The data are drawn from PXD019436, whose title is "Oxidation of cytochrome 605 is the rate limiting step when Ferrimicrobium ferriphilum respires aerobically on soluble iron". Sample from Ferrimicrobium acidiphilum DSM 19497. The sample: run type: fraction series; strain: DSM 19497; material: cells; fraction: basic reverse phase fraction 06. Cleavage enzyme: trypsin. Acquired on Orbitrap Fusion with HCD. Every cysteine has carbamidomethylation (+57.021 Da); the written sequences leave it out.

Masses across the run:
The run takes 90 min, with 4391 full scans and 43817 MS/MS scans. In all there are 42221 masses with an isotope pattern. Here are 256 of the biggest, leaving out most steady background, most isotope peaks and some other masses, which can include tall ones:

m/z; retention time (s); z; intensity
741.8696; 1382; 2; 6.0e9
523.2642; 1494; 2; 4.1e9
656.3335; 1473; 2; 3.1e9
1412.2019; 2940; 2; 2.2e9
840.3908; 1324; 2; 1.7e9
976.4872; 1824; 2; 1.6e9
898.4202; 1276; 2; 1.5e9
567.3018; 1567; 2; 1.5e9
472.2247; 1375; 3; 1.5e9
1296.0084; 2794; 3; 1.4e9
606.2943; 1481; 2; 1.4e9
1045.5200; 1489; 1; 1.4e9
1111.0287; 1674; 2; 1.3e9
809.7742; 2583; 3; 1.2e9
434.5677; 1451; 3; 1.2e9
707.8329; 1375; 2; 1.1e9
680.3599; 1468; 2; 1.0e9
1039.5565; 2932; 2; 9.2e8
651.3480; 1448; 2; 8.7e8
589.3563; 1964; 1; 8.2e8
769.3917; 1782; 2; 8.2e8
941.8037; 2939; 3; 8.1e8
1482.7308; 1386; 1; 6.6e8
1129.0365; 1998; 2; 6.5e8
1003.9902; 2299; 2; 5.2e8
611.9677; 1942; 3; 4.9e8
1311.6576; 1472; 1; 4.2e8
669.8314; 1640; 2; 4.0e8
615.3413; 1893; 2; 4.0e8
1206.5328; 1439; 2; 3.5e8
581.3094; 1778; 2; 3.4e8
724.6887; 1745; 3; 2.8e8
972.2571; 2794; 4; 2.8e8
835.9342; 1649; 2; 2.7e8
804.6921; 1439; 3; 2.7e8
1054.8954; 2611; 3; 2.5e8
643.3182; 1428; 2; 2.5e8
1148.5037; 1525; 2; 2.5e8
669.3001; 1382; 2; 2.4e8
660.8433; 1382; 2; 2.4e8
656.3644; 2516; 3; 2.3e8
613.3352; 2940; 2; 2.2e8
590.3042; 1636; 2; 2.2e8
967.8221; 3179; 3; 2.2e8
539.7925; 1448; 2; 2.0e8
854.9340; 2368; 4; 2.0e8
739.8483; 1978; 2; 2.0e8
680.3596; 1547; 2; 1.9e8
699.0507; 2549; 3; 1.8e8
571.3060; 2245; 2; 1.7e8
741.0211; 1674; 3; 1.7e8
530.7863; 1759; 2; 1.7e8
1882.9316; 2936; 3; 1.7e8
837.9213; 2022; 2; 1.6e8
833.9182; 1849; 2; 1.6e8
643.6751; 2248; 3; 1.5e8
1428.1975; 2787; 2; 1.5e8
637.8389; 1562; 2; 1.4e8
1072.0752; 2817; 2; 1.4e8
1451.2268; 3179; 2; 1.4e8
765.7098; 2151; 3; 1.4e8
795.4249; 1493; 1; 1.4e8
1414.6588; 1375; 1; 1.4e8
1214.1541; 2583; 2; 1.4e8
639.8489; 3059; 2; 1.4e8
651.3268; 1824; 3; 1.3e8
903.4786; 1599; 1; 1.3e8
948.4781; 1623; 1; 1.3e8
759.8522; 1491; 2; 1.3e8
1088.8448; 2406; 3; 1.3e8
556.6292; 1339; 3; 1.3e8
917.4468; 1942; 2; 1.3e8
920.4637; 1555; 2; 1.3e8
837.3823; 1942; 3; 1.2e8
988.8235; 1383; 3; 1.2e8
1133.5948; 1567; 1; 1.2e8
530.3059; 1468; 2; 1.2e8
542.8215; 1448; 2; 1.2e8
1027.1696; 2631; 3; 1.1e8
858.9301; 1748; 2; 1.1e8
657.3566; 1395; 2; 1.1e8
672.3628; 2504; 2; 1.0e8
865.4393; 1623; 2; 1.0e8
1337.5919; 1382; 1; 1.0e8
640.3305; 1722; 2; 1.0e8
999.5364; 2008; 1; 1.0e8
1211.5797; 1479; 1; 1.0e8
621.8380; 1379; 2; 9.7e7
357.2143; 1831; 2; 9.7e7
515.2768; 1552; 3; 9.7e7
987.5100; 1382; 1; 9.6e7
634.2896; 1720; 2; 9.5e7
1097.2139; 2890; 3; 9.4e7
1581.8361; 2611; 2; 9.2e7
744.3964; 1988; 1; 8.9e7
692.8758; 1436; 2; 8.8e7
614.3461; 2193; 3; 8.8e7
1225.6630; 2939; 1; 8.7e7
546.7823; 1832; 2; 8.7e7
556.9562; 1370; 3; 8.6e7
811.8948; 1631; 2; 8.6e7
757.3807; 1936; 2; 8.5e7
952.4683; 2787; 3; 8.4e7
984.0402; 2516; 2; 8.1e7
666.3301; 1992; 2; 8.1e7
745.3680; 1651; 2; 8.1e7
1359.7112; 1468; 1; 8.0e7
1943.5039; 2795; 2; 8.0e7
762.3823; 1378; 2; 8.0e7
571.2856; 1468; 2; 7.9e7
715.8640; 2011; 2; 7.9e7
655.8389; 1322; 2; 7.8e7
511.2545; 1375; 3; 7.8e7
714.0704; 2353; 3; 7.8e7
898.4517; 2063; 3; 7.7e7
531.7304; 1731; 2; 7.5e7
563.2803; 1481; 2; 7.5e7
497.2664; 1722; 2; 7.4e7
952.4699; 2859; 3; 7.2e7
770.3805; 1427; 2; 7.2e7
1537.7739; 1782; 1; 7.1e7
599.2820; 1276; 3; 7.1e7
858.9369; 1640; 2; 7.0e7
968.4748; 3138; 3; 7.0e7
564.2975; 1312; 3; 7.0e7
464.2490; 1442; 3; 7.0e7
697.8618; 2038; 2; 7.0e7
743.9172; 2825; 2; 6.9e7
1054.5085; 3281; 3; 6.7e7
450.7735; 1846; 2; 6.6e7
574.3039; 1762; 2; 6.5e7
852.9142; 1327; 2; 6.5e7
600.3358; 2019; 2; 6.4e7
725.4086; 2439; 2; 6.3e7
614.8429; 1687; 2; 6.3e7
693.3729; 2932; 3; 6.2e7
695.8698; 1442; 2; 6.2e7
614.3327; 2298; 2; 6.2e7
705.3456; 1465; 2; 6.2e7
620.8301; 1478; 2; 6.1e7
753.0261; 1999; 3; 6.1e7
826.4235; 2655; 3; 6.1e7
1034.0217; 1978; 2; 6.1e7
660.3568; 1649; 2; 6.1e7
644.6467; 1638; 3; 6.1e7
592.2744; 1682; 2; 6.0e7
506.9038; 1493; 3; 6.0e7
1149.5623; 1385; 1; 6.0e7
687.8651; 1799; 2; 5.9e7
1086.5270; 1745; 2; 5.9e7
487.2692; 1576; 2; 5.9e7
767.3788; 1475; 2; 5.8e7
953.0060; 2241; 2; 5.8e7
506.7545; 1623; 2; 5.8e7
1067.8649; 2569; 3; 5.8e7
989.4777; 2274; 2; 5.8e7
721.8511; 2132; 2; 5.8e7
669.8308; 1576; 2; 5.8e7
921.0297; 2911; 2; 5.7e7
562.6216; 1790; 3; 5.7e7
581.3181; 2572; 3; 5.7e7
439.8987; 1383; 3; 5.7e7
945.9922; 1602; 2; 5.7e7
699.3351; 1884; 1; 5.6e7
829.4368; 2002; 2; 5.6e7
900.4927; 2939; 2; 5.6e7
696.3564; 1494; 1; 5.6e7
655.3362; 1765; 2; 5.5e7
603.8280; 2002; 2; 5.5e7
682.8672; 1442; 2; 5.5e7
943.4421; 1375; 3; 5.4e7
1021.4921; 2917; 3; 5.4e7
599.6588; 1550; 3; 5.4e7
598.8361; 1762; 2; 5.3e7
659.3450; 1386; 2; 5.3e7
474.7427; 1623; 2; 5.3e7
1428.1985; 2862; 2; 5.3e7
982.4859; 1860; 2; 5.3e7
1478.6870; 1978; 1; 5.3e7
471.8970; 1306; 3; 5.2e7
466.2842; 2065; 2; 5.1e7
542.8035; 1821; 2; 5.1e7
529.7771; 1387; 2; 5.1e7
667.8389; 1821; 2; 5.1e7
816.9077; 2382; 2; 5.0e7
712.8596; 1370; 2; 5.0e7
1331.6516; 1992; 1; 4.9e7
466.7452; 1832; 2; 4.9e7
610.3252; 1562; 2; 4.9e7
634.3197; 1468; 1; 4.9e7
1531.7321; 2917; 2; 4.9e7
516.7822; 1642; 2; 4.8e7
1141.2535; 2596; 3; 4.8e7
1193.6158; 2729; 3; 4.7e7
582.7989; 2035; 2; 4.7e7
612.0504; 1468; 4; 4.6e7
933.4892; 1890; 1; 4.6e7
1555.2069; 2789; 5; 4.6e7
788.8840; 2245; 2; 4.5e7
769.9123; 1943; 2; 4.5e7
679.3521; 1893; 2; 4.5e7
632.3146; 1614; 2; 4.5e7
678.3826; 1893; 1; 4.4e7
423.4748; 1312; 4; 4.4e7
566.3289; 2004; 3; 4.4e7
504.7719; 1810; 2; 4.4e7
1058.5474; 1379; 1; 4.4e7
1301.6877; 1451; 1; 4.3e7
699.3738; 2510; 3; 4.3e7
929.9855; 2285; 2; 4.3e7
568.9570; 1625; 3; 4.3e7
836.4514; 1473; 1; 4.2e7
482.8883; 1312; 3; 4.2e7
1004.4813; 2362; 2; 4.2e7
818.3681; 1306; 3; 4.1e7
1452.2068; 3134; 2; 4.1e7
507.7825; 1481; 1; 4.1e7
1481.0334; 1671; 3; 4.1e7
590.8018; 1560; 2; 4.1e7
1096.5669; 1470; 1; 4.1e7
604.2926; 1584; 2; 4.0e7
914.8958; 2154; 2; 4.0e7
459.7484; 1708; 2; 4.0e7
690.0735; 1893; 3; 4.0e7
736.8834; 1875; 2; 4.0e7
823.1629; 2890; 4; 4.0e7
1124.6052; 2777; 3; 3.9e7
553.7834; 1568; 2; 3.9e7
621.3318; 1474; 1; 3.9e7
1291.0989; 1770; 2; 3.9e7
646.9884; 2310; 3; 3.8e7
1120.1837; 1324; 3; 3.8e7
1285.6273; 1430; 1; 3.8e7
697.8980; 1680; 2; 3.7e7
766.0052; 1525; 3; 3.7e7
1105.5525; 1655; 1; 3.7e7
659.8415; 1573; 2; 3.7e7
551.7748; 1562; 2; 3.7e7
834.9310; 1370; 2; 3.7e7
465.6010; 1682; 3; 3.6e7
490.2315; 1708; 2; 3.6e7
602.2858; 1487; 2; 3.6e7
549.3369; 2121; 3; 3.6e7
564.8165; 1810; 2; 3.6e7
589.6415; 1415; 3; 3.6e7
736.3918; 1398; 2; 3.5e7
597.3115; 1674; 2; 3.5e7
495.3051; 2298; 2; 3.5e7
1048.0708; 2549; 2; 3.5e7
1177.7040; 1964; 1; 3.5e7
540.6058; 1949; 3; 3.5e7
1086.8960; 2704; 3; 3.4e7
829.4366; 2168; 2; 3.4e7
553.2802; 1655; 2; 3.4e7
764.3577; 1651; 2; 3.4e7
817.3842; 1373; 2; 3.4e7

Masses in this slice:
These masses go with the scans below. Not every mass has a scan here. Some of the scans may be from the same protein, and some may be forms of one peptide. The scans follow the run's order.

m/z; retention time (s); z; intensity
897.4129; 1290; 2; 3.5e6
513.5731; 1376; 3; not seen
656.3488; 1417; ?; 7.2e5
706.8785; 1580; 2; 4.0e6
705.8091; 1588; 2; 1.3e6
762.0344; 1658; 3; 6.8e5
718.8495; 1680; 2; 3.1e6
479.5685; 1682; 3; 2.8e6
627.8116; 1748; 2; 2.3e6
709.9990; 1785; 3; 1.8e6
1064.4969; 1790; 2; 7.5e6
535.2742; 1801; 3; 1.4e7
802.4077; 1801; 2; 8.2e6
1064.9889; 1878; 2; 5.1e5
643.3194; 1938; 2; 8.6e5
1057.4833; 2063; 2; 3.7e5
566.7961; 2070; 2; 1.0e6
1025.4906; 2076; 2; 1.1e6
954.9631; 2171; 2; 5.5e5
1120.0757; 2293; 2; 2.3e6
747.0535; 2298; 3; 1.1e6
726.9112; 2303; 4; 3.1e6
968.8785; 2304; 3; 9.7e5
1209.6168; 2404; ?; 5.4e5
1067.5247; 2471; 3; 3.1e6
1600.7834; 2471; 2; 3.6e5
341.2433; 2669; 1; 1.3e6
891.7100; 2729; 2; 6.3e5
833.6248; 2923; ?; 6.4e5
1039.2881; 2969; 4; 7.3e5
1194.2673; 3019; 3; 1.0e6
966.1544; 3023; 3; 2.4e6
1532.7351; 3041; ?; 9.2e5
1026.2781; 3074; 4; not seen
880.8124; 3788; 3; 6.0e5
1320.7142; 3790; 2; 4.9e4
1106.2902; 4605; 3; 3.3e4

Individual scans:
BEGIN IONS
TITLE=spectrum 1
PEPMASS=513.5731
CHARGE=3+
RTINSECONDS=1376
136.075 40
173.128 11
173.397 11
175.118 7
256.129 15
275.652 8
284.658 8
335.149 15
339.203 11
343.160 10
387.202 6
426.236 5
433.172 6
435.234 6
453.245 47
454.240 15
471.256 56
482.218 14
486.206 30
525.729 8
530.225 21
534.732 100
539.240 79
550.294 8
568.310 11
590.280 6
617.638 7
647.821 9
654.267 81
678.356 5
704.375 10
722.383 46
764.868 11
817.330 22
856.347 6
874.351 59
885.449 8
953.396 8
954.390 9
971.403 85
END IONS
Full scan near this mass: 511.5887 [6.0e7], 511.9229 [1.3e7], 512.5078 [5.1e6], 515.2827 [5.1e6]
Peaks accounted for: y1 +R = 175.12; y2 +C = 335.15; y3 +F = 482.22; y4 +G = 539.24; y5 +D = 654.27; y6 +Y = 817.33; y7 +G = 874.35; y8 +P = 971.40; y8(2+) = 486.21; y9(2+) +P = 534.73; b5 = 471.26; b6 +P = 568.31; b6(2+) = 284.66; b8 +PG = 722.38; b9 +Y = 885.45; y7-H2O = 856.35; y8-H2O = 953.40; y9-H2O(2+) = 525.73; b5-H2O = 453.25; b6-H2O = 550.29; b6-H2O(2+) = 275.65; b8-H2O = 704.38; int. PGT = 256.13; int. SPGT = 343.16; int. PGYD = 433.17; int. PPGYD = 530.23; immonium Y = 136.08
Best candidate: KSPGTPPGYDGFCR - confident

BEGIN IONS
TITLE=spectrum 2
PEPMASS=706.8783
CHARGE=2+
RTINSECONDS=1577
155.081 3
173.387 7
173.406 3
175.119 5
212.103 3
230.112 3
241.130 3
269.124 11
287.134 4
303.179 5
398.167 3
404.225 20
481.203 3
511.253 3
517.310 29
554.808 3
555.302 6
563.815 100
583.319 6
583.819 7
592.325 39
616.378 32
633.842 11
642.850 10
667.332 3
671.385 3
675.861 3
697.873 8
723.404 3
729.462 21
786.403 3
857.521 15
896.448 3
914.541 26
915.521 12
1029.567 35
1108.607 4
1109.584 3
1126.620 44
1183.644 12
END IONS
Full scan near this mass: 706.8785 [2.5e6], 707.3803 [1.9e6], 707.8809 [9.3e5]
Peaks accounted for: y1 +R = 175.12; y2 +Q = 303.18; y3 +T = 404.23; y4 +L = 517.31; y5 +V = 616.38; y6 +I = 729.46; y7 +Q = 857.52; y8 +G = 914.54; y9 +N[Deamidated] = 1029.57; y10 +P = 1126.62; y10(2+) = 563.82; y11 +G = 1183.64; y11(2+) = 592.33; y12(2+) +T = 642.85; b3 +GAT = 230.11; b4 +G = 287.13; b10 = 896.45; y10-H2O = 1108.61; y10-H2O(2+) = 554.81; y10-NH3(2+) = 555.30; y11-H2O(2+) = 583.32; y12-H2O(2+) = 633.84; b3-H2O = 212.10; b4-H2O = 269.12; b6-H2O = 481.20; precursor-H2O(2+) = 697.87; int. GP = 155.08; int. PN[Deamidated]GQ = 398.17; int. PN[Deamidated]GQI = 511.25; y11-H2O(2+)+i = 583.82
Best candidate: GATGPN[Deamidated]GQIVLTQR - confident

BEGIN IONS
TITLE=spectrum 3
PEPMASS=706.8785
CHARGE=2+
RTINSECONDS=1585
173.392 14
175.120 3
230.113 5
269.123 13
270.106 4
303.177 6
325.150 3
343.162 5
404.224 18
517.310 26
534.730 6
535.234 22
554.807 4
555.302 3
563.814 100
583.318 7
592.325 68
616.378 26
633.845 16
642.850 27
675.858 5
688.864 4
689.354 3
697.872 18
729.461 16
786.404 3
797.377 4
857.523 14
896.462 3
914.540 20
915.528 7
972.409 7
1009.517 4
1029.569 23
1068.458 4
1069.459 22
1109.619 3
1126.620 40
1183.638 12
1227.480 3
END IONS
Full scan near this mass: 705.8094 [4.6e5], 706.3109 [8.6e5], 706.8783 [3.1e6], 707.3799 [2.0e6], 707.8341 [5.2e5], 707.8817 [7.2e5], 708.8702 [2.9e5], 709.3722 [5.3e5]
The same precursor as scan 2 and at about the same time. Shared peaks include that scan's y7, y8, y9, y10, y10(2+), y11, y11(2+) and y12(2+).
Peaks accounted for: y1 +R = 175.12; y2 +Q = 303.18; y3 +T = 404.22; y4 +L = 517.31; y5 +V = 616.38; y6 +I = 729.46; y7 +Q = 857.52; y8 +G = 914.54; y9 +N[Deamidated] = 1029.57; y10 +P = 1126.62; y10(2+) = 563.81; y11 +G = 1183.64; y11(2+) = 592.33; y12(2+) +T = 642.85; b3 +GAT = 230.11; b9 = 797.38; y10-H2O(2+) = 554.81; y10-NH3(2+) = 555.30; y11-H2O(2+) = 583.32; y12-H2O(2+) = 633.85; b4-H2O = 269.12; precursor-H2O(2+) = 697.87; int. GPN[Deamidated] = 270.11
Best candidate: GATGPN[Deamidated]GQIVLTQR - fairly confident

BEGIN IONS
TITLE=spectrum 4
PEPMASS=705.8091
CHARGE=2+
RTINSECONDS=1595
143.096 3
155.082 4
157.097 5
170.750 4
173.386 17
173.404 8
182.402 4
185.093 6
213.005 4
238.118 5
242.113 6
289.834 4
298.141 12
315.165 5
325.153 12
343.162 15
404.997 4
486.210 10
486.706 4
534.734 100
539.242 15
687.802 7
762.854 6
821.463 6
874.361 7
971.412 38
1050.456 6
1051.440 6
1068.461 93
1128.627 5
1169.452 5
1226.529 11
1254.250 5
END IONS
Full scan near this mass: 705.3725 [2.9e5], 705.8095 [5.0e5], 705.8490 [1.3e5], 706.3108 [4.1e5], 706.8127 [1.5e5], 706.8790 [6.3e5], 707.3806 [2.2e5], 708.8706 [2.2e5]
Against scan 1, this peptide measures about 128.09 Da lighter. The peaks in common include scan 1's y4, y7, y8, y8(2+) and y9(2+). Moved by the same mass: scan 1's b5 to 343.16 (b4 here).
Peaks accounted for: y4 = 539.24; y7 +GYD = 874.36; y8 +P = 971.41; y8(2+) = 486.21; y9 +P = 1068.46; y9(2+) = 534.73; y11 +GT = 1226.53; b2 +SP = 185.09; b3 +G = 242.11; b4 +T = 343.16; y9-H2O = 1050.46; y9-NH3 = 1051.44; b4-H2O = 325.15; a2 = 157.10; a4 = 315.17; int. PG = 155.08
Best candidate: SPGTPPGYDGFCR - confident

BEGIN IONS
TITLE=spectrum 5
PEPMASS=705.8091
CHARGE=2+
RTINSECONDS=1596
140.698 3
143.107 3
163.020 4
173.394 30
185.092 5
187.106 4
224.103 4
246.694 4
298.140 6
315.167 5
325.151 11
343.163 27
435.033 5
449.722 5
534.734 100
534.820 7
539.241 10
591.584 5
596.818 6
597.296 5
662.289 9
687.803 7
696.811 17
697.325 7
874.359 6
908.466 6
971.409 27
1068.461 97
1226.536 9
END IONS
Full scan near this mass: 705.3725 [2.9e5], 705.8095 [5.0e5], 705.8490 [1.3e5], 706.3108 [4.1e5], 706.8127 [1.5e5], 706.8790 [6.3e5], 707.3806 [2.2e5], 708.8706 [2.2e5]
Same precursor as scan 4 and at about the same time. Shared peaks include scan 4's b2, b4, y4, y7, y8, y9, y9(2+) and y11.
Peaks accounted for: y4 = 539.24; y7 +GYD = 874.36; y8 +P = 971.41; y9 +P = 1068.46; y9(2+) = 534.73; y11 +GT = 1226.54; y12(2+) +P = 662.29; b2 +SP = 185.09; b4 +GT = 343.16; b3-H2O = 224.10; b4-H2O = 325.15; a4 = 315.17; precursor-H2O(2+) = 696.81
Best candidate: SPGTPPGYDGFCR - confident

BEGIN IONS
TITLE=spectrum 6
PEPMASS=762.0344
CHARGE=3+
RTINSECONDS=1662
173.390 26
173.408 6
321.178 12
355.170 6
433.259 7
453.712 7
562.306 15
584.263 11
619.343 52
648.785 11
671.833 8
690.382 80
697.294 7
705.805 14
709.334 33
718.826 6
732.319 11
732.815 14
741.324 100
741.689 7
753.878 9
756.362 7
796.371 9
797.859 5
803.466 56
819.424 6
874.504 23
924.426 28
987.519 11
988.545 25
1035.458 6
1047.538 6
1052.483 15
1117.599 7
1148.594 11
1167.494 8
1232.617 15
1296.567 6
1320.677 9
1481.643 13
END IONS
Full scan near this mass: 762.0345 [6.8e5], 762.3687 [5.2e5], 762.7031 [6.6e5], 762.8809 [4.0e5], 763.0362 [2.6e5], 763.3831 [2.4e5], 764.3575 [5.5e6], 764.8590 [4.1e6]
Peaks accounted for: y3 +SSK = 321.18; y6 +GQL = 619.34; y7 +A = 690.38; y8 +L = 803.47; y9 +A = 874.50; y10 +N = 988.55; y11 +E = 1117.60; y12 +D = 1232.62; b3 +RYL = 433.26; b4 +E = 562.31; b5 +M[Oxidation] = 709.33; b5(2+) = 355.17; b6 +S = 796.37; b7 +Q = 924.43; b8 +Q = 1052.48; b9(2+) +D = 584.26; b10 +E = 1296.57; b10(2+) = 648.79; b11(2+) +N = 705.81; b12 +A = 1481.64; b12(2+) = 741.32; b13(2+) +L = 797.86; y13-H2O(2+) = 671.83; b7-H2O(2+) = 453.71; b8-NH3 = 1035.46; b11-NH3(2+) = 697.29; b12-H2O(2+) = 732.32; b12-NH3(2+) = 732.82; precursor-NH3(3+) = 756.36
Best candidate: RYLEM[Oxidation]SQQDENALAGQLSSK - confident

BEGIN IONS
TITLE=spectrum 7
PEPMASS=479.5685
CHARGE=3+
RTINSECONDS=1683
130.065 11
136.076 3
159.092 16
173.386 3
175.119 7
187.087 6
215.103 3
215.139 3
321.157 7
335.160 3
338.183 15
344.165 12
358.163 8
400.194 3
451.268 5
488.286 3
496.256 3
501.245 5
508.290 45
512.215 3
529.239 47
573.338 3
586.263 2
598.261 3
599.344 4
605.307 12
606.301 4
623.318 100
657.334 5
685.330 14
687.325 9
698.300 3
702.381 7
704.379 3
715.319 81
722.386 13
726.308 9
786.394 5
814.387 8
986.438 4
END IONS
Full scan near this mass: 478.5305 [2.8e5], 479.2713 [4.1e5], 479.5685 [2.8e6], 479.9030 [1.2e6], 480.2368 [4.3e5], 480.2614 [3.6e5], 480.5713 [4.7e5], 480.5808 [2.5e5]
Peaks accounted for: y1 +R = 175.12; y2 +Y = 338.18; y3 +I = 451.27; y4 +G = 508.29; y5 +D = 623.32; y6 +V = 722.39; b3 +NRE = 400.19; b4 +E = 529.24; b5 +W = 715.32; b5(2+) = 358.16; b6 +V = 814.39; b8 +DG = 986.44; y2-NH3 = 321.16; y5-H2O = 605.31; y6-H2O = 704.38; b4-NH3 = 512.22; a4 = 501.25; a5 = 687.33; a6 = 786.39; int. VD = 215.10; immonium Y = 136.08; immonium W = 159.09
Best candidate: NREEWVDGIYR - confident

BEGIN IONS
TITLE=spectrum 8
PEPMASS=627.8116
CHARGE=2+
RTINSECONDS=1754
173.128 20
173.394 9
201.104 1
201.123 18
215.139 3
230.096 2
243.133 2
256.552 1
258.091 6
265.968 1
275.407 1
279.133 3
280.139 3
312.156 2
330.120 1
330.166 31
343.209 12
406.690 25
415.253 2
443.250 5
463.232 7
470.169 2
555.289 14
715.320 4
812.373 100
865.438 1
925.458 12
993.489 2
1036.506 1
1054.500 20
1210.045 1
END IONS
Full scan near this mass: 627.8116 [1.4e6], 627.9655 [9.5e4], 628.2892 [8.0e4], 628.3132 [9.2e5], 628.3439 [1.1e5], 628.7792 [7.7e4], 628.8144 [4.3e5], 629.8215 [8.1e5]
Peaks accounted for: y3 +PAR = 343.21; y5 +PD = 555.29; y6 +C = 715.32; y7 +P = 812.37; y7(2+) = 406.69; y8 +L = 925.46; y8(2+) = 463.23; y9 +E = 1054.50; b2 +SI = 201.12; b3 +E = 330.17; b4 +L = 443.25; b3-H2O = 312.16; a2 = 173.13; a4 = 415.25; int. IE-CO = 215.14; int. PC-CO = 230.10; int. IE = 243.13; int. PC = 258.09; int. PCPD = 470.17
Best candidate: SIELPCPDPAR - confident

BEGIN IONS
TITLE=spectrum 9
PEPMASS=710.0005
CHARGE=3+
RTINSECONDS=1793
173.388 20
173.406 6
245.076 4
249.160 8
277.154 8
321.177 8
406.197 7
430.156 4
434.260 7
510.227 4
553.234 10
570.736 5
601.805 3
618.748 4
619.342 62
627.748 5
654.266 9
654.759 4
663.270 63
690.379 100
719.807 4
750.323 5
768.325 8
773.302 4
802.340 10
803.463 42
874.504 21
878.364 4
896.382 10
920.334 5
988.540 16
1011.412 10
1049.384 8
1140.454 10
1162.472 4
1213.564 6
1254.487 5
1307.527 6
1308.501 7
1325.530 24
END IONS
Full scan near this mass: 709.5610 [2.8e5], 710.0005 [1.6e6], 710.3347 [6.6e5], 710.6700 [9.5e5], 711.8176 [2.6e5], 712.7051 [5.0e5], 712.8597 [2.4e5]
Compared with scan 6, the neutral mass is about 156.10 Da lighter. The peaks in common include that scan's y3, y6, y7, y8, y9 and y10. Moved by the same mass: that scan's b3 to 277.15 (b2 here), b4 to 406.20 (b3 here), b5 to 553.23 (b4 here), b7 to 768.33 (b6 here), b8 to 896.38 (b7 here).
Peaks accounted for: y3 +SSK = 321.18; y4 +L = 434.26; y6 +GQ = 619.34; y7 +A = 690.38; y8 +L = 803.46; y9 +A = 874.50; y10 +N = 988.54; b2 +YL = 277.15; b3 +E = 406.20; b4 +M[Oxidation] = 553.23; b6 +SQ = 768.33; b7 +Q = 896.38; b8 +D = 1011.41; b9 +E = 1140.45; b10 +N = 1254.49; b11 +A = 1325.53; b7-H2O = 878.36; b11-H2O = 1307.53; b11-NH3 = 1308.50; a2 = 249.16; int. DE = 245.08; int. DENA = 430.16
Best candidate: YLEM[Oxidation]SQQDENALAGQLSSK - confident

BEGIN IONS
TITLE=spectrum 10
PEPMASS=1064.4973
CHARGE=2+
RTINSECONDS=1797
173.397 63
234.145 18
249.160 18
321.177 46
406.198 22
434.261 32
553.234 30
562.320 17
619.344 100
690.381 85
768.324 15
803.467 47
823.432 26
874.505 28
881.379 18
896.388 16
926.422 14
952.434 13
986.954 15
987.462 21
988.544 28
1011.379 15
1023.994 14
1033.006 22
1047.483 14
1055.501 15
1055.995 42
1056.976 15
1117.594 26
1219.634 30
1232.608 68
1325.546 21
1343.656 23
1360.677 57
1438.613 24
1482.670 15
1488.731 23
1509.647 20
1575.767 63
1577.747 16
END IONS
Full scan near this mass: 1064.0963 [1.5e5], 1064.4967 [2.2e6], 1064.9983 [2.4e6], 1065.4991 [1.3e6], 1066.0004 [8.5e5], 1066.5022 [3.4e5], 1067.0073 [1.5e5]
Same neutral mass as scan 9, at another charge and at about the same time. Recurring here: scan 9's b11, y3, y4, y6, y7, y8, y9 and y10.
Peaks accounted for: y2 +SK = 234.15; y3 +S = 321.18; y4 +L = 434.26; y5 +Q = 562.32; y6 +G = 619.34; y7 +A = 690.38; y8 +L = 803.47; y9 +A = 874.51; y10 +N = 988.54; y11 +E = 1117.59; y12 +D = 1232.61; y13 +Q = 1360.68; y14 +Q = 1488.73; y15 +S = 1575.77; y17(2+) +EM[Oxidation] = 926.42; b3 +YLE = 406.20; b4 +M[Oxidation] = 553.23; b6 +SQ = 768.32; b7 +Q = 896.39; b11 = 1325.55; b12 +L = 1438.61; b13 +A = 1509.65; y13-NH3 = 1343.66; a2 = 249.16; precursor-H2O(2+) = 1055.50; precursor-NH3(2+) = 1056.00
Best candidate: YLEM[Oxidation]SQQDENALAGQLSSK - confident

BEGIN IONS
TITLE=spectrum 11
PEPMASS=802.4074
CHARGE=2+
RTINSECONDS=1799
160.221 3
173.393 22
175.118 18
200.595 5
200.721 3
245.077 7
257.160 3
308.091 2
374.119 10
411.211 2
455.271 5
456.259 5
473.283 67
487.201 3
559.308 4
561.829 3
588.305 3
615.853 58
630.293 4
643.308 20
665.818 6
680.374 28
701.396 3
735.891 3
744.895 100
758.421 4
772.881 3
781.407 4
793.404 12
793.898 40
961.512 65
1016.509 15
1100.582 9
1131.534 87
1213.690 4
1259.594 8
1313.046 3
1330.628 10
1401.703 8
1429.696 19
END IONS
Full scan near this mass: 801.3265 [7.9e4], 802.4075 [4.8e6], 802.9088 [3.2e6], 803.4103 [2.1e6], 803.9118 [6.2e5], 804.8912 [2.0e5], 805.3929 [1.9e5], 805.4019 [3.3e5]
Peaks accounted for: y1 +R = 175.12; y4 +QAV = 473.28; y5 +D = 588.31; y6 +L = 701.40; y8 +PY = 961.51; y9(2+) +R = 559.31; y10(2+) +L = 615.85; y11(2+) +E = 680.37; y12(2+) +E = 744.90; b2 +DE = 245.08; b3 +E = 374.12; b4 +L = 487.20; b5 +R = 643.31; b8 +PYL = 1016.51; b9 +D = 1131.53; b10 +Q = 1259.59; b10(2+) = 630.29; b11 +A = 1330.63; b11(2+) = 665.82; b12 +V = 1429.70; y2-NH3 = 257.16; y4-H2O = 455.27; y4-NH3 = 456.26; y9-NH3 = 1100.58; y12-H2O(2+) = 735.89; a12 = 1401.70; precursor-H2O(2+) = 793.40; precursor-NH3(2+) = 793.90
Best candidate: DEELRPYLDQAVR - confident

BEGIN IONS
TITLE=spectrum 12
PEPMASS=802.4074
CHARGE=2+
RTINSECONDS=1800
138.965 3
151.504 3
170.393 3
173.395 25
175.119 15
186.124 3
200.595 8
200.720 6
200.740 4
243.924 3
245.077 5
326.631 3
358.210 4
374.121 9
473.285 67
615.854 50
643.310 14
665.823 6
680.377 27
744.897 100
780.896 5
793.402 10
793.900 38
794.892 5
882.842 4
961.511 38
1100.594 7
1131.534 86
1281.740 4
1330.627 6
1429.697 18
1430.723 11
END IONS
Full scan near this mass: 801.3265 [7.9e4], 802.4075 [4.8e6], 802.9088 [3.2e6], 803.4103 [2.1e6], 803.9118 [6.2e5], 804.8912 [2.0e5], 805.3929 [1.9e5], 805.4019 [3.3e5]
Same precursor as scan 11 and at about the same time. Shared peaks include that scan's b11(2+), b12, y1, y4, y8, y10(2+), y11(2+) and y12(2+).
Peaks accounted for: y1 +R = 175.12; y4 +QAV = 473.29; y8 = 961.51; y10(2+) +LR = 615.85; y11(2+) +E = 680.38; y12(2+) +E = 744.90; b2 +DE = 245.08; b3 +E = 374.12; b5 +LR = 643.31; b9 = 1131.53; b11 +QA = 1330.63; b11(2+) = 665.82; b12 +V = 1429.70; y9-NH3 = 1100.59; precursor-H2O(2+) = 793.40; precursor-NH3(2+) = 793.90
Best candidate: DEELRPYLDQAVR - confident

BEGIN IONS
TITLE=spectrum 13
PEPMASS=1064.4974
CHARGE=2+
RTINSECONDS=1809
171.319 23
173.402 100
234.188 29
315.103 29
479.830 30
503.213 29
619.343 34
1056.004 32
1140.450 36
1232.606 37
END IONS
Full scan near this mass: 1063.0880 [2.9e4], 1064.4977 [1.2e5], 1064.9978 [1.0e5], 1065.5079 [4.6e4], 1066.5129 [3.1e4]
Compared with scan 6, this peptide measures about 156.10 Da lighter. The peaks in common include that scan's y6 and y12. Shifted by that mass: that scan's b10 to 1140.45 (b9 here).
Peaks accounted for: y6 = 619.34; y12 = 1232.61; b9 = 1140.45; precursor-NH3(2+) = 1056.00
Best candidate: YLEM[Oxidation]SQQDENALAGQLSSK - tentative

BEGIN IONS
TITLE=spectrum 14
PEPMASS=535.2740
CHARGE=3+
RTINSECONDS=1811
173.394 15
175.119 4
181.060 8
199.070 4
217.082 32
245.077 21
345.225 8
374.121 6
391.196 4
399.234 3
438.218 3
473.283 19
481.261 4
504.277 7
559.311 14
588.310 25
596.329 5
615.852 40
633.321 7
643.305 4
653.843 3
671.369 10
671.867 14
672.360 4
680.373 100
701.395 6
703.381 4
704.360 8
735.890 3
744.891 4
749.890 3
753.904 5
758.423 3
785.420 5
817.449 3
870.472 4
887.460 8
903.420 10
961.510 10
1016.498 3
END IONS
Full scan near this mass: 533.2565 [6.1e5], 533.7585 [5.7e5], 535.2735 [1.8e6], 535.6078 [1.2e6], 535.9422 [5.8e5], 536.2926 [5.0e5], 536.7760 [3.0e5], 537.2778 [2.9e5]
Same neutral mass as scan 11, at another charge and at about the same time. Shared peaks include that scan's y4, y5, y6, y8, y9(2+), y10(2+), y11(2+) and y12(2+).
Peaks accounted for: y1 +R = 175.12; y3 +AV = 345.23; y4 +Q = 473.28; y5 +D = 588.31; y6 +L = 701.40; y8 +PY = 961.51; y8(2+) = 481.26; y9(2+) +R = 559.31; y10(2+) +L = 615.85; y11(2+) +E = 680.37; y12(2+) +E = 744.89; b2 +DE = 245.08; b3 +E = 374.12; b5 +LR = 643.31; b7 +PY = 903.42; b8 +L = 1016.50; y11-H2O(2+) = 671.37; y12-H2O(2+) = 735.89; a2 = 217.08; int. ELR = 399.23; y11-H2O(2+)+i = 671.87
Best candidate: DEELRPYLDQAVR - confident
Likely co-fragmented peptide: IDREAVTLAELSER [z=3] - y3 = 391.20; y4 = 504.28; y5 = 633.32; y6 = 704.36; b7 = 785.42

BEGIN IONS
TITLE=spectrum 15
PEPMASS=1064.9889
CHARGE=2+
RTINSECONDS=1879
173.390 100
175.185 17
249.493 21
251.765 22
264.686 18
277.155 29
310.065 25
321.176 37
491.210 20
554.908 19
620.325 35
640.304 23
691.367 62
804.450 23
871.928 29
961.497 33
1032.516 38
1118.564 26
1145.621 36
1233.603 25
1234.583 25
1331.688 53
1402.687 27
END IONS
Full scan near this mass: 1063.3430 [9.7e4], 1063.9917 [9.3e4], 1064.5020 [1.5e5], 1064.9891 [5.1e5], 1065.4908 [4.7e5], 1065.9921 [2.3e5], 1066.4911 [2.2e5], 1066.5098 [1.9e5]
Against scan 10, the neutral mass is about 0.98 Da heavier. The peaks in common include that scan's y3. Shifted by that mass: scan 10's y6 to 620.33, y7 to 691.37, y8 to 804.45, y11 to 1118.56, y12 to 1233.60.
Peaks accounted for: y3 +SSK = 321.18; y6 +GQ[Deamidated]L = 620.33; y7 +A = 691.37; y8 +L = 804.45; y11 +ENA = 1118.56; y12 +D = 1233.60; b2 +YL = 277.16
Best candidate: YLEM[Oxidation]SQQDENALAGQ[Deamidated]LSSK - fairly confident

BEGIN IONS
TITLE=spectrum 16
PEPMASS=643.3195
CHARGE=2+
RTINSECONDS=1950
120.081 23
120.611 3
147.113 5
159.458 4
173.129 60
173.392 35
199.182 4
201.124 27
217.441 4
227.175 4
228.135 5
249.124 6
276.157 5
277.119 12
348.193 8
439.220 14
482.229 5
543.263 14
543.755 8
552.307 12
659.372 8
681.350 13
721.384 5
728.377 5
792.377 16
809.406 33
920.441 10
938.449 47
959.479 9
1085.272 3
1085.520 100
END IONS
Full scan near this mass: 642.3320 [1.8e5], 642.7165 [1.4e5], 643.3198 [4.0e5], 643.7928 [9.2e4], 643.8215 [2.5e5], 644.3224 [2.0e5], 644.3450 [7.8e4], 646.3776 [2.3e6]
Peaks accounted for: y1 +K = 147.11; y2 +Q[Deamidated] = 276.16; y3 +Y = 439.22; y4 +L = 552.31; y5 +Q[Deamidated] = 681.35; y6 +Q = 809.41; y7 +E = 938.45; y8 +F = 1085.52; y8(2+) = 543.26; b2 +SL = 201.12; b3 +F = 348.19; y6-NH3 = 792.38; y7-H2O = 920.44; a2 = 173.13; int. FE-CO = 249.12; int. FE = 277.12; immonium F = 120.08
Best candidate: SLFEQQ[Deamidated]LYQ[Deamidated]K - confident

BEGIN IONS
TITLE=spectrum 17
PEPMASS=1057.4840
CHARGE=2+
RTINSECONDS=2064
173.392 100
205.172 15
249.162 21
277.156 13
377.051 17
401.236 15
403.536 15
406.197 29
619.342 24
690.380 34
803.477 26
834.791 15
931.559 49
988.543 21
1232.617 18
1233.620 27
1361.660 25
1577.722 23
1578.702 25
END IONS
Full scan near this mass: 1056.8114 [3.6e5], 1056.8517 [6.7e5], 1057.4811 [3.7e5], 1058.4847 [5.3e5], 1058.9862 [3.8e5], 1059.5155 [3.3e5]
Relative to scan 9, the neutral mass is about 14.03 Da lighter. Shared peaks include scan 9's b2, b3, y6, y7 and y10.
Peaks accounted for: y6 = 619.34; y7 +A = 690.38; y10 +NAL = 988.54; y12 +DE = 1232.62; y13 +Q[Deamidated] = 1361.66; y15 +SQ[Deamidated] = 1577.72; b2 +YL = 277.16; b3 +E = 406.20; a2 = 249.16; y12+i = 1233.62
Best candidate: YLEMSQ[Deamidated]Q[Deamidated]DENALAGQLSSK - fairly confident

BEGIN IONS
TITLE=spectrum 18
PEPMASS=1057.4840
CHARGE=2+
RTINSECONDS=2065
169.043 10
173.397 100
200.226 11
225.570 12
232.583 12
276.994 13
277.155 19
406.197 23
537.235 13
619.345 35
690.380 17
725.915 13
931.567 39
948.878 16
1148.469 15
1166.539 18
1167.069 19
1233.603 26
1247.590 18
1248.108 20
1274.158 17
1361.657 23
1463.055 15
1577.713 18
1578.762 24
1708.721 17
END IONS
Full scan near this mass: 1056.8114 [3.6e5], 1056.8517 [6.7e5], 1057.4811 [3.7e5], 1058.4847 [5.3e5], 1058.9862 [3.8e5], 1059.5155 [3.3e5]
Same precursor as scan 17 and at about the same time. A modification may sit on another residue here, which would move the fragments between the two sites. The peaks in common include that scan's b2, b3, y6, y7, y13 and y15.
Peaks accounted for: y6 = 619.35; y7 +A = 690.38; y12 = 1233.60; y13 +Q = 1361.66; y15 +SQ[Deamidated] = 1577.71; b2 +YL = 277.16; b3 +E = 406.20; b4 +M = 537.24
Best candidate: YLEMSQ[Deamidated]QDEN[Deamidated]ALAGQLSSK - leaning / YLEMSQ[Deamidated]Q[Deamidated]DENALAGQLSSK - doubtful / YLEMSQQ[Deamidated]DEN[Deamidated]ALAGQLSSK - doubtful
Same sequence; the site is what is uncertain.

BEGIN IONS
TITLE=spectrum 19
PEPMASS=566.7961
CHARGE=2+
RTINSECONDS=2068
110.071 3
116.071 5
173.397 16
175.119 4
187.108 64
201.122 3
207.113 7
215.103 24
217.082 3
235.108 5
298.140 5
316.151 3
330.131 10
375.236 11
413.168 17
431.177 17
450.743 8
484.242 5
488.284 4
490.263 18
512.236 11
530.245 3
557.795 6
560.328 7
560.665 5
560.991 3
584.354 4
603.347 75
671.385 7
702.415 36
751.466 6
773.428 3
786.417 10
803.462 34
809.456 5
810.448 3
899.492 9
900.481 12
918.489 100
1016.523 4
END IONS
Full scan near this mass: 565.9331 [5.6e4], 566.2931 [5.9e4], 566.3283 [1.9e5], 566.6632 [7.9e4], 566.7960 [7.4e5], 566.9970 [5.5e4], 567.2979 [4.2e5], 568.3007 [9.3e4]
Peaks accounted for: y1 +R = 175.12; y3 +SI = 375.24; y4 +D = 490.26; y5 +I = 603.35; y6 +V = 702.42; y7 +T = 803.46; y8 +D = 918.49; b2 +DV = 215.10; b3 +D = 330.13; b4 +T = 431.18; b5 +V = 530.25; y8-H2O = 900.48; y8-H2O(2+) = 450.74; b4-H2O = 413.17; b5-H2O = 512.24; a2 = 187.11; precursor-H2O(2+) = 557.80; int. TV = 201.12; int. DT = 217.08; int. VDT-H2O = 298.14; int. VDT = 316.15
Best candidate: DVDTVIDSIR - confident

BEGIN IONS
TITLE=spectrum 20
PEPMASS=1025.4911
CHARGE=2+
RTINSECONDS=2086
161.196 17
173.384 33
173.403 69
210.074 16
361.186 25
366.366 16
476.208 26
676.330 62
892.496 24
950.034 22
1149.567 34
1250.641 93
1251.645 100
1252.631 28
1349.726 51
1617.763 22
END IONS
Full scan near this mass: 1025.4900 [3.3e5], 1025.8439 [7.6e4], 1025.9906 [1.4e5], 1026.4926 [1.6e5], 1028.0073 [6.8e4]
Peaks accounted for: y3 +GER = 361.19; y4 +D = 476.21; y6 +TV = 676.33; y11 = 1250.64; y12 +V = 1349.73; y11+i = 1251.65
Best candidate: AAEEGDQVTFNVITVDGER - fairly confident

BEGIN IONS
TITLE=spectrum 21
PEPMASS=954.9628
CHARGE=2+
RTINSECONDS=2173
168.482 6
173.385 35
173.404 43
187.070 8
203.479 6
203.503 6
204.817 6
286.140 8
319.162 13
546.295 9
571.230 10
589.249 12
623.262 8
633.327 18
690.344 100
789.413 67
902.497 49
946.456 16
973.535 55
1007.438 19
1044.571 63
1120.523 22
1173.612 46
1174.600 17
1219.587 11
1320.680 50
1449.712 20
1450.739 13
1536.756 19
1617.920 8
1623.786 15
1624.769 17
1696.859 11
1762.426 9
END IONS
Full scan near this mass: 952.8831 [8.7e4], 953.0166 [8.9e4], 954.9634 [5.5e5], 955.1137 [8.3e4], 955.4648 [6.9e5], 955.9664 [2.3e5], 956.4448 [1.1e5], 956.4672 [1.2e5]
Peaks accounted for: y3 +GDK = 319.16; y5 +QV = 546.30; y6 +S = 633.33; y7 +G = 690.34; y8 +V = 789.41; y9 +L = 902.50; y10 +A = 973.54; y11 +A = 1044.57; y12 +E = 1173.61; y13 +F = 1320.68; y14 +E = 1449.71; y15 +S = 1536.76; y16 +S = 1623.79; b2 +GE = 187.07; b3 +V = 286.14; b6 +SSE = 589.25; b10 = 1007.44; b11 +L = 1120.52; b12 +V = 1219.59; b6-H2O = 571.23; precursor-NH3(2+) = 946.46
Best candidate: GEVSSEFEAALVGSQVGDK - confident

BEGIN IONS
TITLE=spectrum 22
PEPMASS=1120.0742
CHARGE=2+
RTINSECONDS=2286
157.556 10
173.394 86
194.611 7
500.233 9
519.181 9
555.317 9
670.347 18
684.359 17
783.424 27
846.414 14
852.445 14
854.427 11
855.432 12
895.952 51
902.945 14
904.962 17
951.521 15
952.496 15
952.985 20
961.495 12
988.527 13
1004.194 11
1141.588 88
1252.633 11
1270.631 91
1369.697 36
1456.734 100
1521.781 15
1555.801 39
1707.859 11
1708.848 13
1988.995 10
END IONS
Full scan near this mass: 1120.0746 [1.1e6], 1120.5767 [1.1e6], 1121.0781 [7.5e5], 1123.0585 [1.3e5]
Peaks accounted for: y10 = 1141.59; y11 +E = 1270.63; y12 +V = 1369.70; y13 +S = 1456.73; y14 +V = 1555.80; b7 = 684.36; b8 +V = 783.42; y11-H2O = 1252.63; b9-H2O = 852.45; b10-H2O = 951.52
Best candidate: AIAIDEAVSVEPAEVQAEIER - fairly confident

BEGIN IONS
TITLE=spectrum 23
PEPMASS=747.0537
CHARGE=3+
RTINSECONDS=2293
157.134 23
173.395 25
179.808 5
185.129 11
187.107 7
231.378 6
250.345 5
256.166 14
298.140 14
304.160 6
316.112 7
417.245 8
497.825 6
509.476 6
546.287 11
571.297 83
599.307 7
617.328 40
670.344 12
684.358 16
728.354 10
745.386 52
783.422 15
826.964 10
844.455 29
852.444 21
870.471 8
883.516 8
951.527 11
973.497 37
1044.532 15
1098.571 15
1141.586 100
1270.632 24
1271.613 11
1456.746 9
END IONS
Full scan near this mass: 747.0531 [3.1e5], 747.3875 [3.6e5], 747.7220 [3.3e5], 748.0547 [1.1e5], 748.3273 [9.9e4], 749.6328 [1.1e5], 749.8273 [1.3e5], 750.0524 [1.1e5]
The same neutral mass as scan 22, at another charge and at about the same time. The peaks in common include scan 22's b7, b8, y10, y11 and y13.
Peaks accounted for: y2 +ER = 304.16; y3 +I = 417.25; y4 +E = 546.29; y5 +A = 617.33; y6 +Q = 745.39; y7 +V = 844.46; y8 +E = 973.50; y9 +A = 1044.53; y10 +P = 1141.59; y10(2+) = 571.30; y11 +E = 1270.63; y13 +SV = 1456.75; b2 +AI = 185.13; b3 +A = 256.17; b7 = 684.36; b8 +V = 783.42; b11 +SVE = 1098.57; y6-NH3 = 728.35; b9-H2O = 852.44; b10-H2O = 951.53; a2 = 157.13; int. VS = 187.11; int. EPA = 298.14; int. DEA = 316.11
Best candidate: AIAIDEAVSVEPAEVQAEIER - confident

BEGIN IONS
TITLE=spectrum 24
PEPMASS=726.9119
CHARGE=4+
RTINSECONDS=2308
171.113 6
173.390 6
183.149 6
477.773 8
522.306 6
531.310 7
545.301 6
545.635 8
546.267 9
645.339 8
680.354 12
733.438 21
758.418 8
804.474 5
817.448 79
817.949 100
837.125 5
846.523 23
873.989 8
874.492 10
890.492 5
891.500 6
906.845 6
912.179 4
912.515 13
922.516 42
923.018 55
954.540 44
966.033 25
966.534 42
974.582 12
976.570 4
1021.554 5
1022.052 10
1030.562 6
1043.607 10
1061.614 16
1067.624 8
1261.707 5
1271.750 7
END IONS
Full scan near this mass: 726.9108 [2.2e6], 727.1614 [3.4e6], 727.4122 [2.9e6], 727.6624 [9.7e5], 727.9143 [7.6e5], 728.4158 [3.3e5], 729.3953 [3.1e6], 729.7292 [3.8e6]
Peaks accounted for: y4 = 546.27; y5 +V = 645.34; y6 +L = 758.42; y8 +PV = 954.54; y8(2+) = 477.77; y9 +L = 1067.62; y11 +GH = 1261.71; y14(2+) +PQF = 817.45; y14(3+) = 545.30; y15(2+) +L = 873.99; y16(2+) +P = 922.52; y17(2+) +S = 966.03; y23(3+) = 874.49; y24(3+) +L = 912.18; b2 +AV = 171.11; b7 = 733.44; b8 +L = 846.52; b9 +Q = 974.58; b10 +S = 1061.61; b10(2+) = 531.31; b12 +PL = 1271.75; y18-NH3(2+) = 1021.55; b10-H2O = 1043.61; b10-H2O(2+) = 522.31; int. PQFGHL = 680.35; y14(3+)+i = 545.64; y14(2+)+i = 817.95; y24(3+)+i = 912.52; y16(2+)+i = 923.02; y17(2+)+i = 966.53; y18-NH3(2+)+i = 1022.05
Best candidate: AVLIHQALQSPLPQFGHLPVLVNEQR - confident

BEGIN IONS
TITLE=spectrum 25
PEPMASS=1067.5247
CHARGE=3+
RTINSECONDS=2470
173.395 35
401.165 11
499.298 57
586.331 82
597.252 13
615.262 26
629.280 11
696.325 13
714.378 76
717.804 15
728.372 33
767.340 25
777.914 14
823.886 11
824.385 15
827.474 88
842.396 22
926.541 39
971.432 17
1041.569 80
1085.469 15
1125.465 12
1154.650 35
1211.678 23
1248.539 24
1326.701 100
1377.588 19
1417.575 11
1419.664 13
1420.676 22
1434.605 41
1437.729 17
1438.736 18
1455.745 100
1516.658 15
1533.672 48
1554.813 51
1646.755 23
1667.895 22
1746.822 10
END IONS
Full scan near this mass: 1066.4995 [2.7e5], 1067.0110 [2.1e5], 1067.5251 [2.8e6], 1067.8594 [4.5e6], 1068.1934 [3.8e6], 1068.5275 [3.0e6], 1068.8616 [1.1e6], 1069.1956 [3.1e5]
Peaks accounted for: y4 = 499.30; y5 +S = 586.33; y7 +IQ = 827.47; y8 +V = 926.54; y9 +D = 1041.57; y10 +L = 1154.65; y11 +G = 1211.68; y12 +N[Deamidated] = 1326.70; y13 +E = 1455.75; y13(2+) = 728.37; y14 +V = 1554.81; y14(2+) = 777.91; y15 +I = 1667.90; b6 = 615.26; b8 +VQ = 842.40; b9 +E = 971.43; b10 +N = 1085.47; b11 +Y = 1248.54; b12 +E = 1377.59; b13 +G = 1434.61; b14 +V = 1533.67; b15 +I = 1646.76; y13-H2O = 1437.73; b6-H2O = 597.25; b7-H2O = 696.33; b8-H2O = 824.39; b13-NH3 = 1417.58; int. VEN[Deamidated]G = 401.17; y13-H2O+i = 1438.74
Best candidate: EAVEDAVQENYEGVIVEN[Deamidated]GLDVIQSPNLR - tentative

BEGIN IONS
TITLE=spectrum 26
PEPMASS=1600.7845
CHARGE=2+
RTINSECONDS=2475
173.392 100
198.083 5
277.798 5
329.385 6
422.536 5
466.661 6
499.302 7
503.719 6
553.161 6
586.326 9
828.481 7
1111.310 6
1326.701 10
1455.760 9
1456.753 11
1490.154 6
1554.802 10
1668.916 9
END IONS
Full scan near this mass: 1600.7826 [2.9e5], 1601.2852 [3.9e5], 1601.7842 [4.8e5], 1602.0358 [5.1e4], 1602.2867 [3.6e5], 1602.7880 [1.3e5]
Peaks accounted for: y4 = 499.30; y5 +S = 586.33; y12 = 1326.70; y13 +E = 1455.76; y14 +V = 1554.80; y13+i = 1456.75
Best candidate: EAVEDAVQENYEGVIVEN[Deamidated]GLDVIQSPNLR - tentative / EAVEDAVQENYEGVIVENGLDVIQ[Deamidated]SPNLR - doubtful
Same sequence; the site is what is uncertain.

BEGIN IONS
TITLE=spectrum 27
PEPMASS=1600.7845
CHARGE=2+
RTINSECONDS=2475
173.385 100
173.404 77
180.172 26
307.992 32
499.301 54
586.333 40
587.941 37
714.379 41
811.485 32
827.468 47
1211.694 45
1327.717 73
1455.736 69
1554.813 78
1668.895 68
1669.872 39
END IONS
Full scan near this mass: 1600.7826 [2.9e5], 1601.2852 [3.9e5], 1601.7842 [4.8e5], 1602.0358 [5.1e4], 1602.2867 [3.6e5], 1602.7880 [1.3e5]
Peaks accounted for: y4 = 499.30; y5 +S = 586.33; y6 +Q = 714.38; y7 +I = 827.47; y11 = 1211.69; y13 +EN[Deamidated] = 1455.74; y14 +V = 1554.81
Best candidate: EAVEDAVQENYEGVIVEN[Deamidated]GLDVIQSPNLR - fairly confident

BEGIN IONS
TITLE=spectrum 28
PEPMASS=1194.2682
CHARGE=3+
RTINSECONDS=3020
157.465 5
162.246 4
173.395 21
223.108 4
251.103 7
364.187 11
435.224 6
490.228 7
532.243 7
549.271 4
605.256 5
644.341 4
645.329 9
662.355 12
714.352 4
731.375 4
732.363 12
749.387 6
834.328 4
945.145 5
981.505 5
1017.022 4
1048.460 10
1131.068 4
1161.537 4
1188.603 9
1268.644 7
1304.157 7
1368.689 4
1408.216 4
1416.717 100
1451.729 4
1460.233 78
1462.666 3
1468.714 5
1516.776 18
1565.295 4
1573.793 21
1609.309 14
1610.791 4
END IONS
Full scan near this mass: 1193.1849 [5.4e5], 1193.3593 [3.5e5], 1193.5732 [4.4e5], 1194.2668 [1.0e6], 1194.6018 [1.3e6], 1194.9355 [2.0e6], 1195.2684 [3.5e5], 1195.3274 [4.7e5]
Peaks accounted for: y4 = 490.23; y5 +D = 605.26; y7 +ND = 834.33; y9 +TL = 1048.46; y10 +I = 1161.54; y17(2+) = 981.51; y18(2+) +A = 1017.02; y20(2+) +EV = 1131.07; y22(2+) +FQ = 1268.64; y23(2+) +A = 1304.16; y25(2+) +PQ = 1416.72; y26(2+) +S = 1460.23; y27(2+) +L = 1516.78; y28(2+) +N = 1573.79; y29(2+) +A = 1609.31; b2 +SY = 251.10; b3 +L = 364.19; b4 +A = 435.22; b5 +N = 549.27; b6 +L = 662.36; b7 +S = 749.39; y25-NH3(2+) = 1408.22; y26-NH3(2+) = 1451.73; y28-NH3(2+) = 1565.30; b5-NH3 = 532.24; b6-H2O = 644.34; b6-NH3 = 645.33; b7-H2O = 731.38; b7-NH3 = 732.36; a2 = 223.11; precursor-NH3(3+) = 1188.60
Best candidate: SYLANLSPQAFQEVARPFVTSLITLNDDGEER - confident

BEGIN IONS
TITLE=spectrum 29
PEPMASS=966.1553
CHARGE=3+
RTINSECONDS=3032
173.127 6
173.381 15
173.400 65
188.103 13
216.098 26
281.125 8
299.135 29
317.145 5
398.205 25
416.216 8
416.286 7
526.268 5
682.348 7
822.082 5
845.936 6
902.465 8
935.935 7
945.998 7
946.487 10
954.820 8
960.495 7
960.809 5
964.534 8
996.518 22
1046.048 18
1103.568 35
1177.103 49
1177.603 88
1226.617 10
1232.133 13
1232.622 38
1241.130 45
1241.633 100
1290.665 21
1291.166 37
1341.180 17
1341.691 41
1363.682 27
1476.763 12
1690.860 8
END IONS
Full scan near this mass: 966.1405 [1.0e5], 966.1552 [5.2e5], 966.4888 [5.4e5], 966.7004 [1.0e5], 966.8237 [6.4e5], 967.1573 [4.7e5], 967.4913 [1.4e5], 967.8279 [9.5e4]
Peaks accounted for: no assignments
Best candidate: not identified

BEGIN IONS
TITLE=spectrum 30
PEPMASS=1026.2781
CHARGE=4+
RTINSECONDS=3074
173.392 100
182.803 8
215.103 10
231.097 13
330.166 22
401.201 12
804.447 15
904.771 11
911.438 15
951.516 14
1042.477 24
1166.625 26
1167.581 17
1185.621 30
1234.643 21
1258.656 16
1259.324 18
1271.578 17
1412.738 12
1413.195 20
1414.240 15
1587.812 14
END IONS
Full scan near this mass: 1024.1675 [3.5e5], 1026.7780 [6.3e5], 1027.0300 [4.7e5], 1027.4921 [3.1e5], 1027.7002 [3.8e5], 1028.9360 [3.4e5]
Peaks accounted for: y9 = 911.44; y10 +M = 1042.48; y13 +GTA = 1271.58; y30(2+) = 1587.81; y33(3+) +PLL = 1166.63; y34(3+) +G = 1185.62; y35(3+) +F = 1234.64; b2 +TE = 231.10; b3 +V = 330.17; b4 +A = 401.20; b12-H2O = 1258.66; int. VD = 215.10
Best candidate: TEVAFGPLLNYALELSGVDKPQLLYVGTAMGDEAGHGLR - tentative

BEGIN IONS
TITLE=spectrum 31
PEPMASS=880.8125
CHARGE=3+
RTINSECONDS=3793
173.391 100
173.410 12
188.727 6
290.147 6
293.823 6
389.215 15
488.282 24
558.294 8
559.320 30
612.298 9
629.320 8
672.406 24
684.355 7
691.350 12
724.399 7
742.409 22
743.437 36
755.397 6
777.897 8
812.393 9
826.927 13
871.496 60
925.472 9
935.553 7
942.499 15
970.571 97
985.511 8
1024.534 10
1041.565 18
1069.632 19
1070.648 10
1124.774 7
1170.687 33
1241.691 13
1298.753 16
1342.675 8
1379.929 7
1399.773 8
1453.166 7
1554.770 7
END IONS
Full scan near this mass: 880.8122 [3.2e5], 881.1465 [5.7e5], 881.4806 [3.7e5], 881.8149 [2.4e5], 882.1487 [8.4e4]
Peaks accounted for: y2 +DR = 290.15; y3 +V = 389.22; y4 +V = 488.28; y5 +A = 559.32; y6 +L = 672.41; y7 +A = 743.44; y8 +Q = 871.50; y9 +V = 970.57; y10 +V = 1069.63; y11 +T = 1170.69; y13 +GA = 1298.75; y14 +T = 1399.77; y25(2+) = 1241.69; b6 = 558.29; b7 +A = 629.32; b8 +I = 742.41; b10 +EA = 942.50; b11 +V = 1041.57; b14 +EAT = 1342.68; b7-NH3 = 612.30; b8-H2O = 724.40; b10-NH3 = 925.47; b11-NH3 = 1024.53; b17-NH3 = 1554.77
Best candidate: GTSLQAAIEAVEATGATVVQALAVVDR - confident

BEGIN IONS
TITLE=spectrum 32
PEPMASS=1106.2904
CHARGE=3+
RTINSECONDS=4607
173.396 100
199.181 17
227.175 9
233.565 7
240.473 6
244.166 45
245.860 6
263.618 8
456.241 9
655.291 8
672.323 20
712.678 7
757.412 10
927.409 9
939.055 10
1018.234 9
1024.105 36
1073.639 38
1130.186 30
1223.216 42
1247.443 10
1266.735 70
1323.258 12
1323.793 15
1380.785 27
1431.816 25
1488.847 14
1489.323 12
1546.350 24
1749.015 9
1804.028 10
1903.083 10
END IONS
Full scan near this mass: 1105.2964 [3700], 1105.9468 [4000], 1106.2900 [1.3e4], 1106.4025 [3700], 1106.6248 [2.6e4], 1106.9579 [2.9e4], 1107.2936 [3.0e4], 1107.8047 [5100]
Peaks accounted for: y2 +PK = 244.17; y17(2+) = 939.06; y19(2+) +GL = 1024.11; y20(2+) +V = 1073.64; y21(2+) +L = 1130.19; y22(2+) +W = 1223.22; y23(2+) +S = 1266.74; y24(2+) +I = 1323.26; y25(2+) +D = 1380.79; y27(2+) +DT = 1488.85; b2 +LL = 227.18; b4 +ND = 456.24; b6 +TD = 672.32; b6-NH3 = 655.29; a2 = 199.18
Best candidate: LLNDTDISWLVGLVVTAIAYLLITRGFDPK - fairly confident

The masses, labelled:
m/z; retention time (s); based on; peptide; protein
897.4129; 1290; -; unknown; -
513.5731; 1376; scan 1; KSPGTPPGYDGFCR; gltX
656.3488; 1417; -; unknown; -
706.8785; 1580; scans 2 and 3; GATGPN[Deamidated]GQIVLTQR; hyaD2
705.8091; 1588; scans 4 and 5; SPGTPPGYDGFCR; gltX
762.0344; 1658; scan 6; RYLEM[Oxidation]SQQDENALAGQLSSK; tig
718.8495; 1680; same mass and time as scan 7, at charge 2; NREEWVDGIYR; gltX
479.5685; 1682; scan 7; NREEWVDGIYR; gltX
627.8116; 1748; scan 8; SIELPCPDPAR; hyaD2
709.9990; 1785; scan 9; YLEM[Oxidation]SQQDENALAGQLSSK; tig
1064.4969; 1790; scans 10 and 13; YLEM[Oxidation]SQQDENALAGQLSSK; tig
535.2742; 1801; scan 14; DEELRPYLDQAVR; tig
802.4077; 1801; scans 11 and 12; DEELRPYLDQAVR; tig
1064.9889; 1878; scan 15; YLEM[Oxidation]SQQDENALAGQ[Deamidated]LSSK; tig
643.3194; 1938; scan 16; SLFEQQ[Deamidated]LYQ[Deamidated]K; tig
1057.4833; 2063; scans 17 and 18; YLEMSQ[Deamidated]Q[Deamidated]DENALAGQLSSK; tig
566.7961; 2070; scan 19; DVDTVIDSIR; tig
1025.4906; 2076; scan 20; AAEEGDQVTFNVITVDGER; tig
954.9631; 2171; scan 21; GEVSSEFEAALVGSQVGDK; tig
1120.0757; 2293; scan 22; AIAIDEAVSVEPAEVQAEIER; tig
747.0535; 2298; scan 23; AIAIDEAVSVEPAEVQAEIER; tig
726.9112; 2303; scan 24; AVLIHQALQSPLPQFGHLPVLVNEQR; gltX
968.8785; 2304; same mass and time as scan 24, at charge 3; AVLIHQALQSPLPQFGHLPVLVNEQR; gltX
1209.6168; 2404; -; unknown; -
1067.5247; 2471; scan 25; EAVEDAVQENYEGVIVEN[Deamidated]GLDVIQSPNLR (only a guess); tig, if the peptide is right
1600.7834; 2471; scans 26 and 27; EAVEDAVQENYEGVIVEN[Deamidated]GLDVIQSPNLR; tig
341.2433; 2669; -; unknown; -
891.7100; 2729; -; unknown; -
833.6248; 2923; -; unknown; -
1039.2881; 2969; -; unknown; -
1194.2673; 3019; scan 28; SYLANLSPQAFQEVARPFVTSLITLNDDGEER; gltX
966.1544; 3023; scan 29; unknown; -
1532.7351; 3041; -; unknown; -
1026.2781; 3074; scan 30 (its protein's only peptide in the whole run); TEVAFGPLLNYALELSGVDKPQLLYVGTAMGDEAGHGLR (uncertain); Peptidase family S51 (A0A0D8FXJ7), if the peptide is right (rests on one peptide)
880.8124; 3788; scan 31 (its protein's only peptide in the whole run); GTSLQAAIEAVEATGATVVQALAVVDR; pyrE (rests on one peptide)
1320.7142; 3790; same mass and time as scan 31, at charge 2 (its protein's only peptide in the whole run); GTSLQAAIEAVEATGATVVQALAVVDR; pyrE (rests on one peptide)
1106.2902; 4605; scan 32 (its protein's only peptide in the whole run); LLNDTDISWLVGLVVTAIAYLLITRGFDPK; Permease for cytosine/purine, uracil, thiamine, allantoin (A0A0D8FXL2) (rests on one peptide)

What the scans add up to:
- Scans 1, 4, 5, 7, 24 and 28: 5 peptides of Glutamate--tRNA ligase (gltX, A0A0D8FW12). These scans cover residues 53-63, 113-126, 207-232 and 307-338 of its 468 residues.
- Scans 2, 3 and 8: 2 peptides of Hyaluronan synthase (hyaD2, A0A0D8FWF3). These scans cover residues 564-577 and 701-711 of its 831 residues.
- Scans 6, 9, 10, 11, 12, 14, 15, 16, 17, 18, 19, 20, 21, 22, 23 and 27: 9 peptides of Trigger factor (tig, A0A0D8FY46). These scans cover residues 22-34, 67-95, 138-147, 159-177, 192-210, 284-293, 332-351 and 364-384 of its 460 residues. Scans 13, 25 and 26 may belong here too.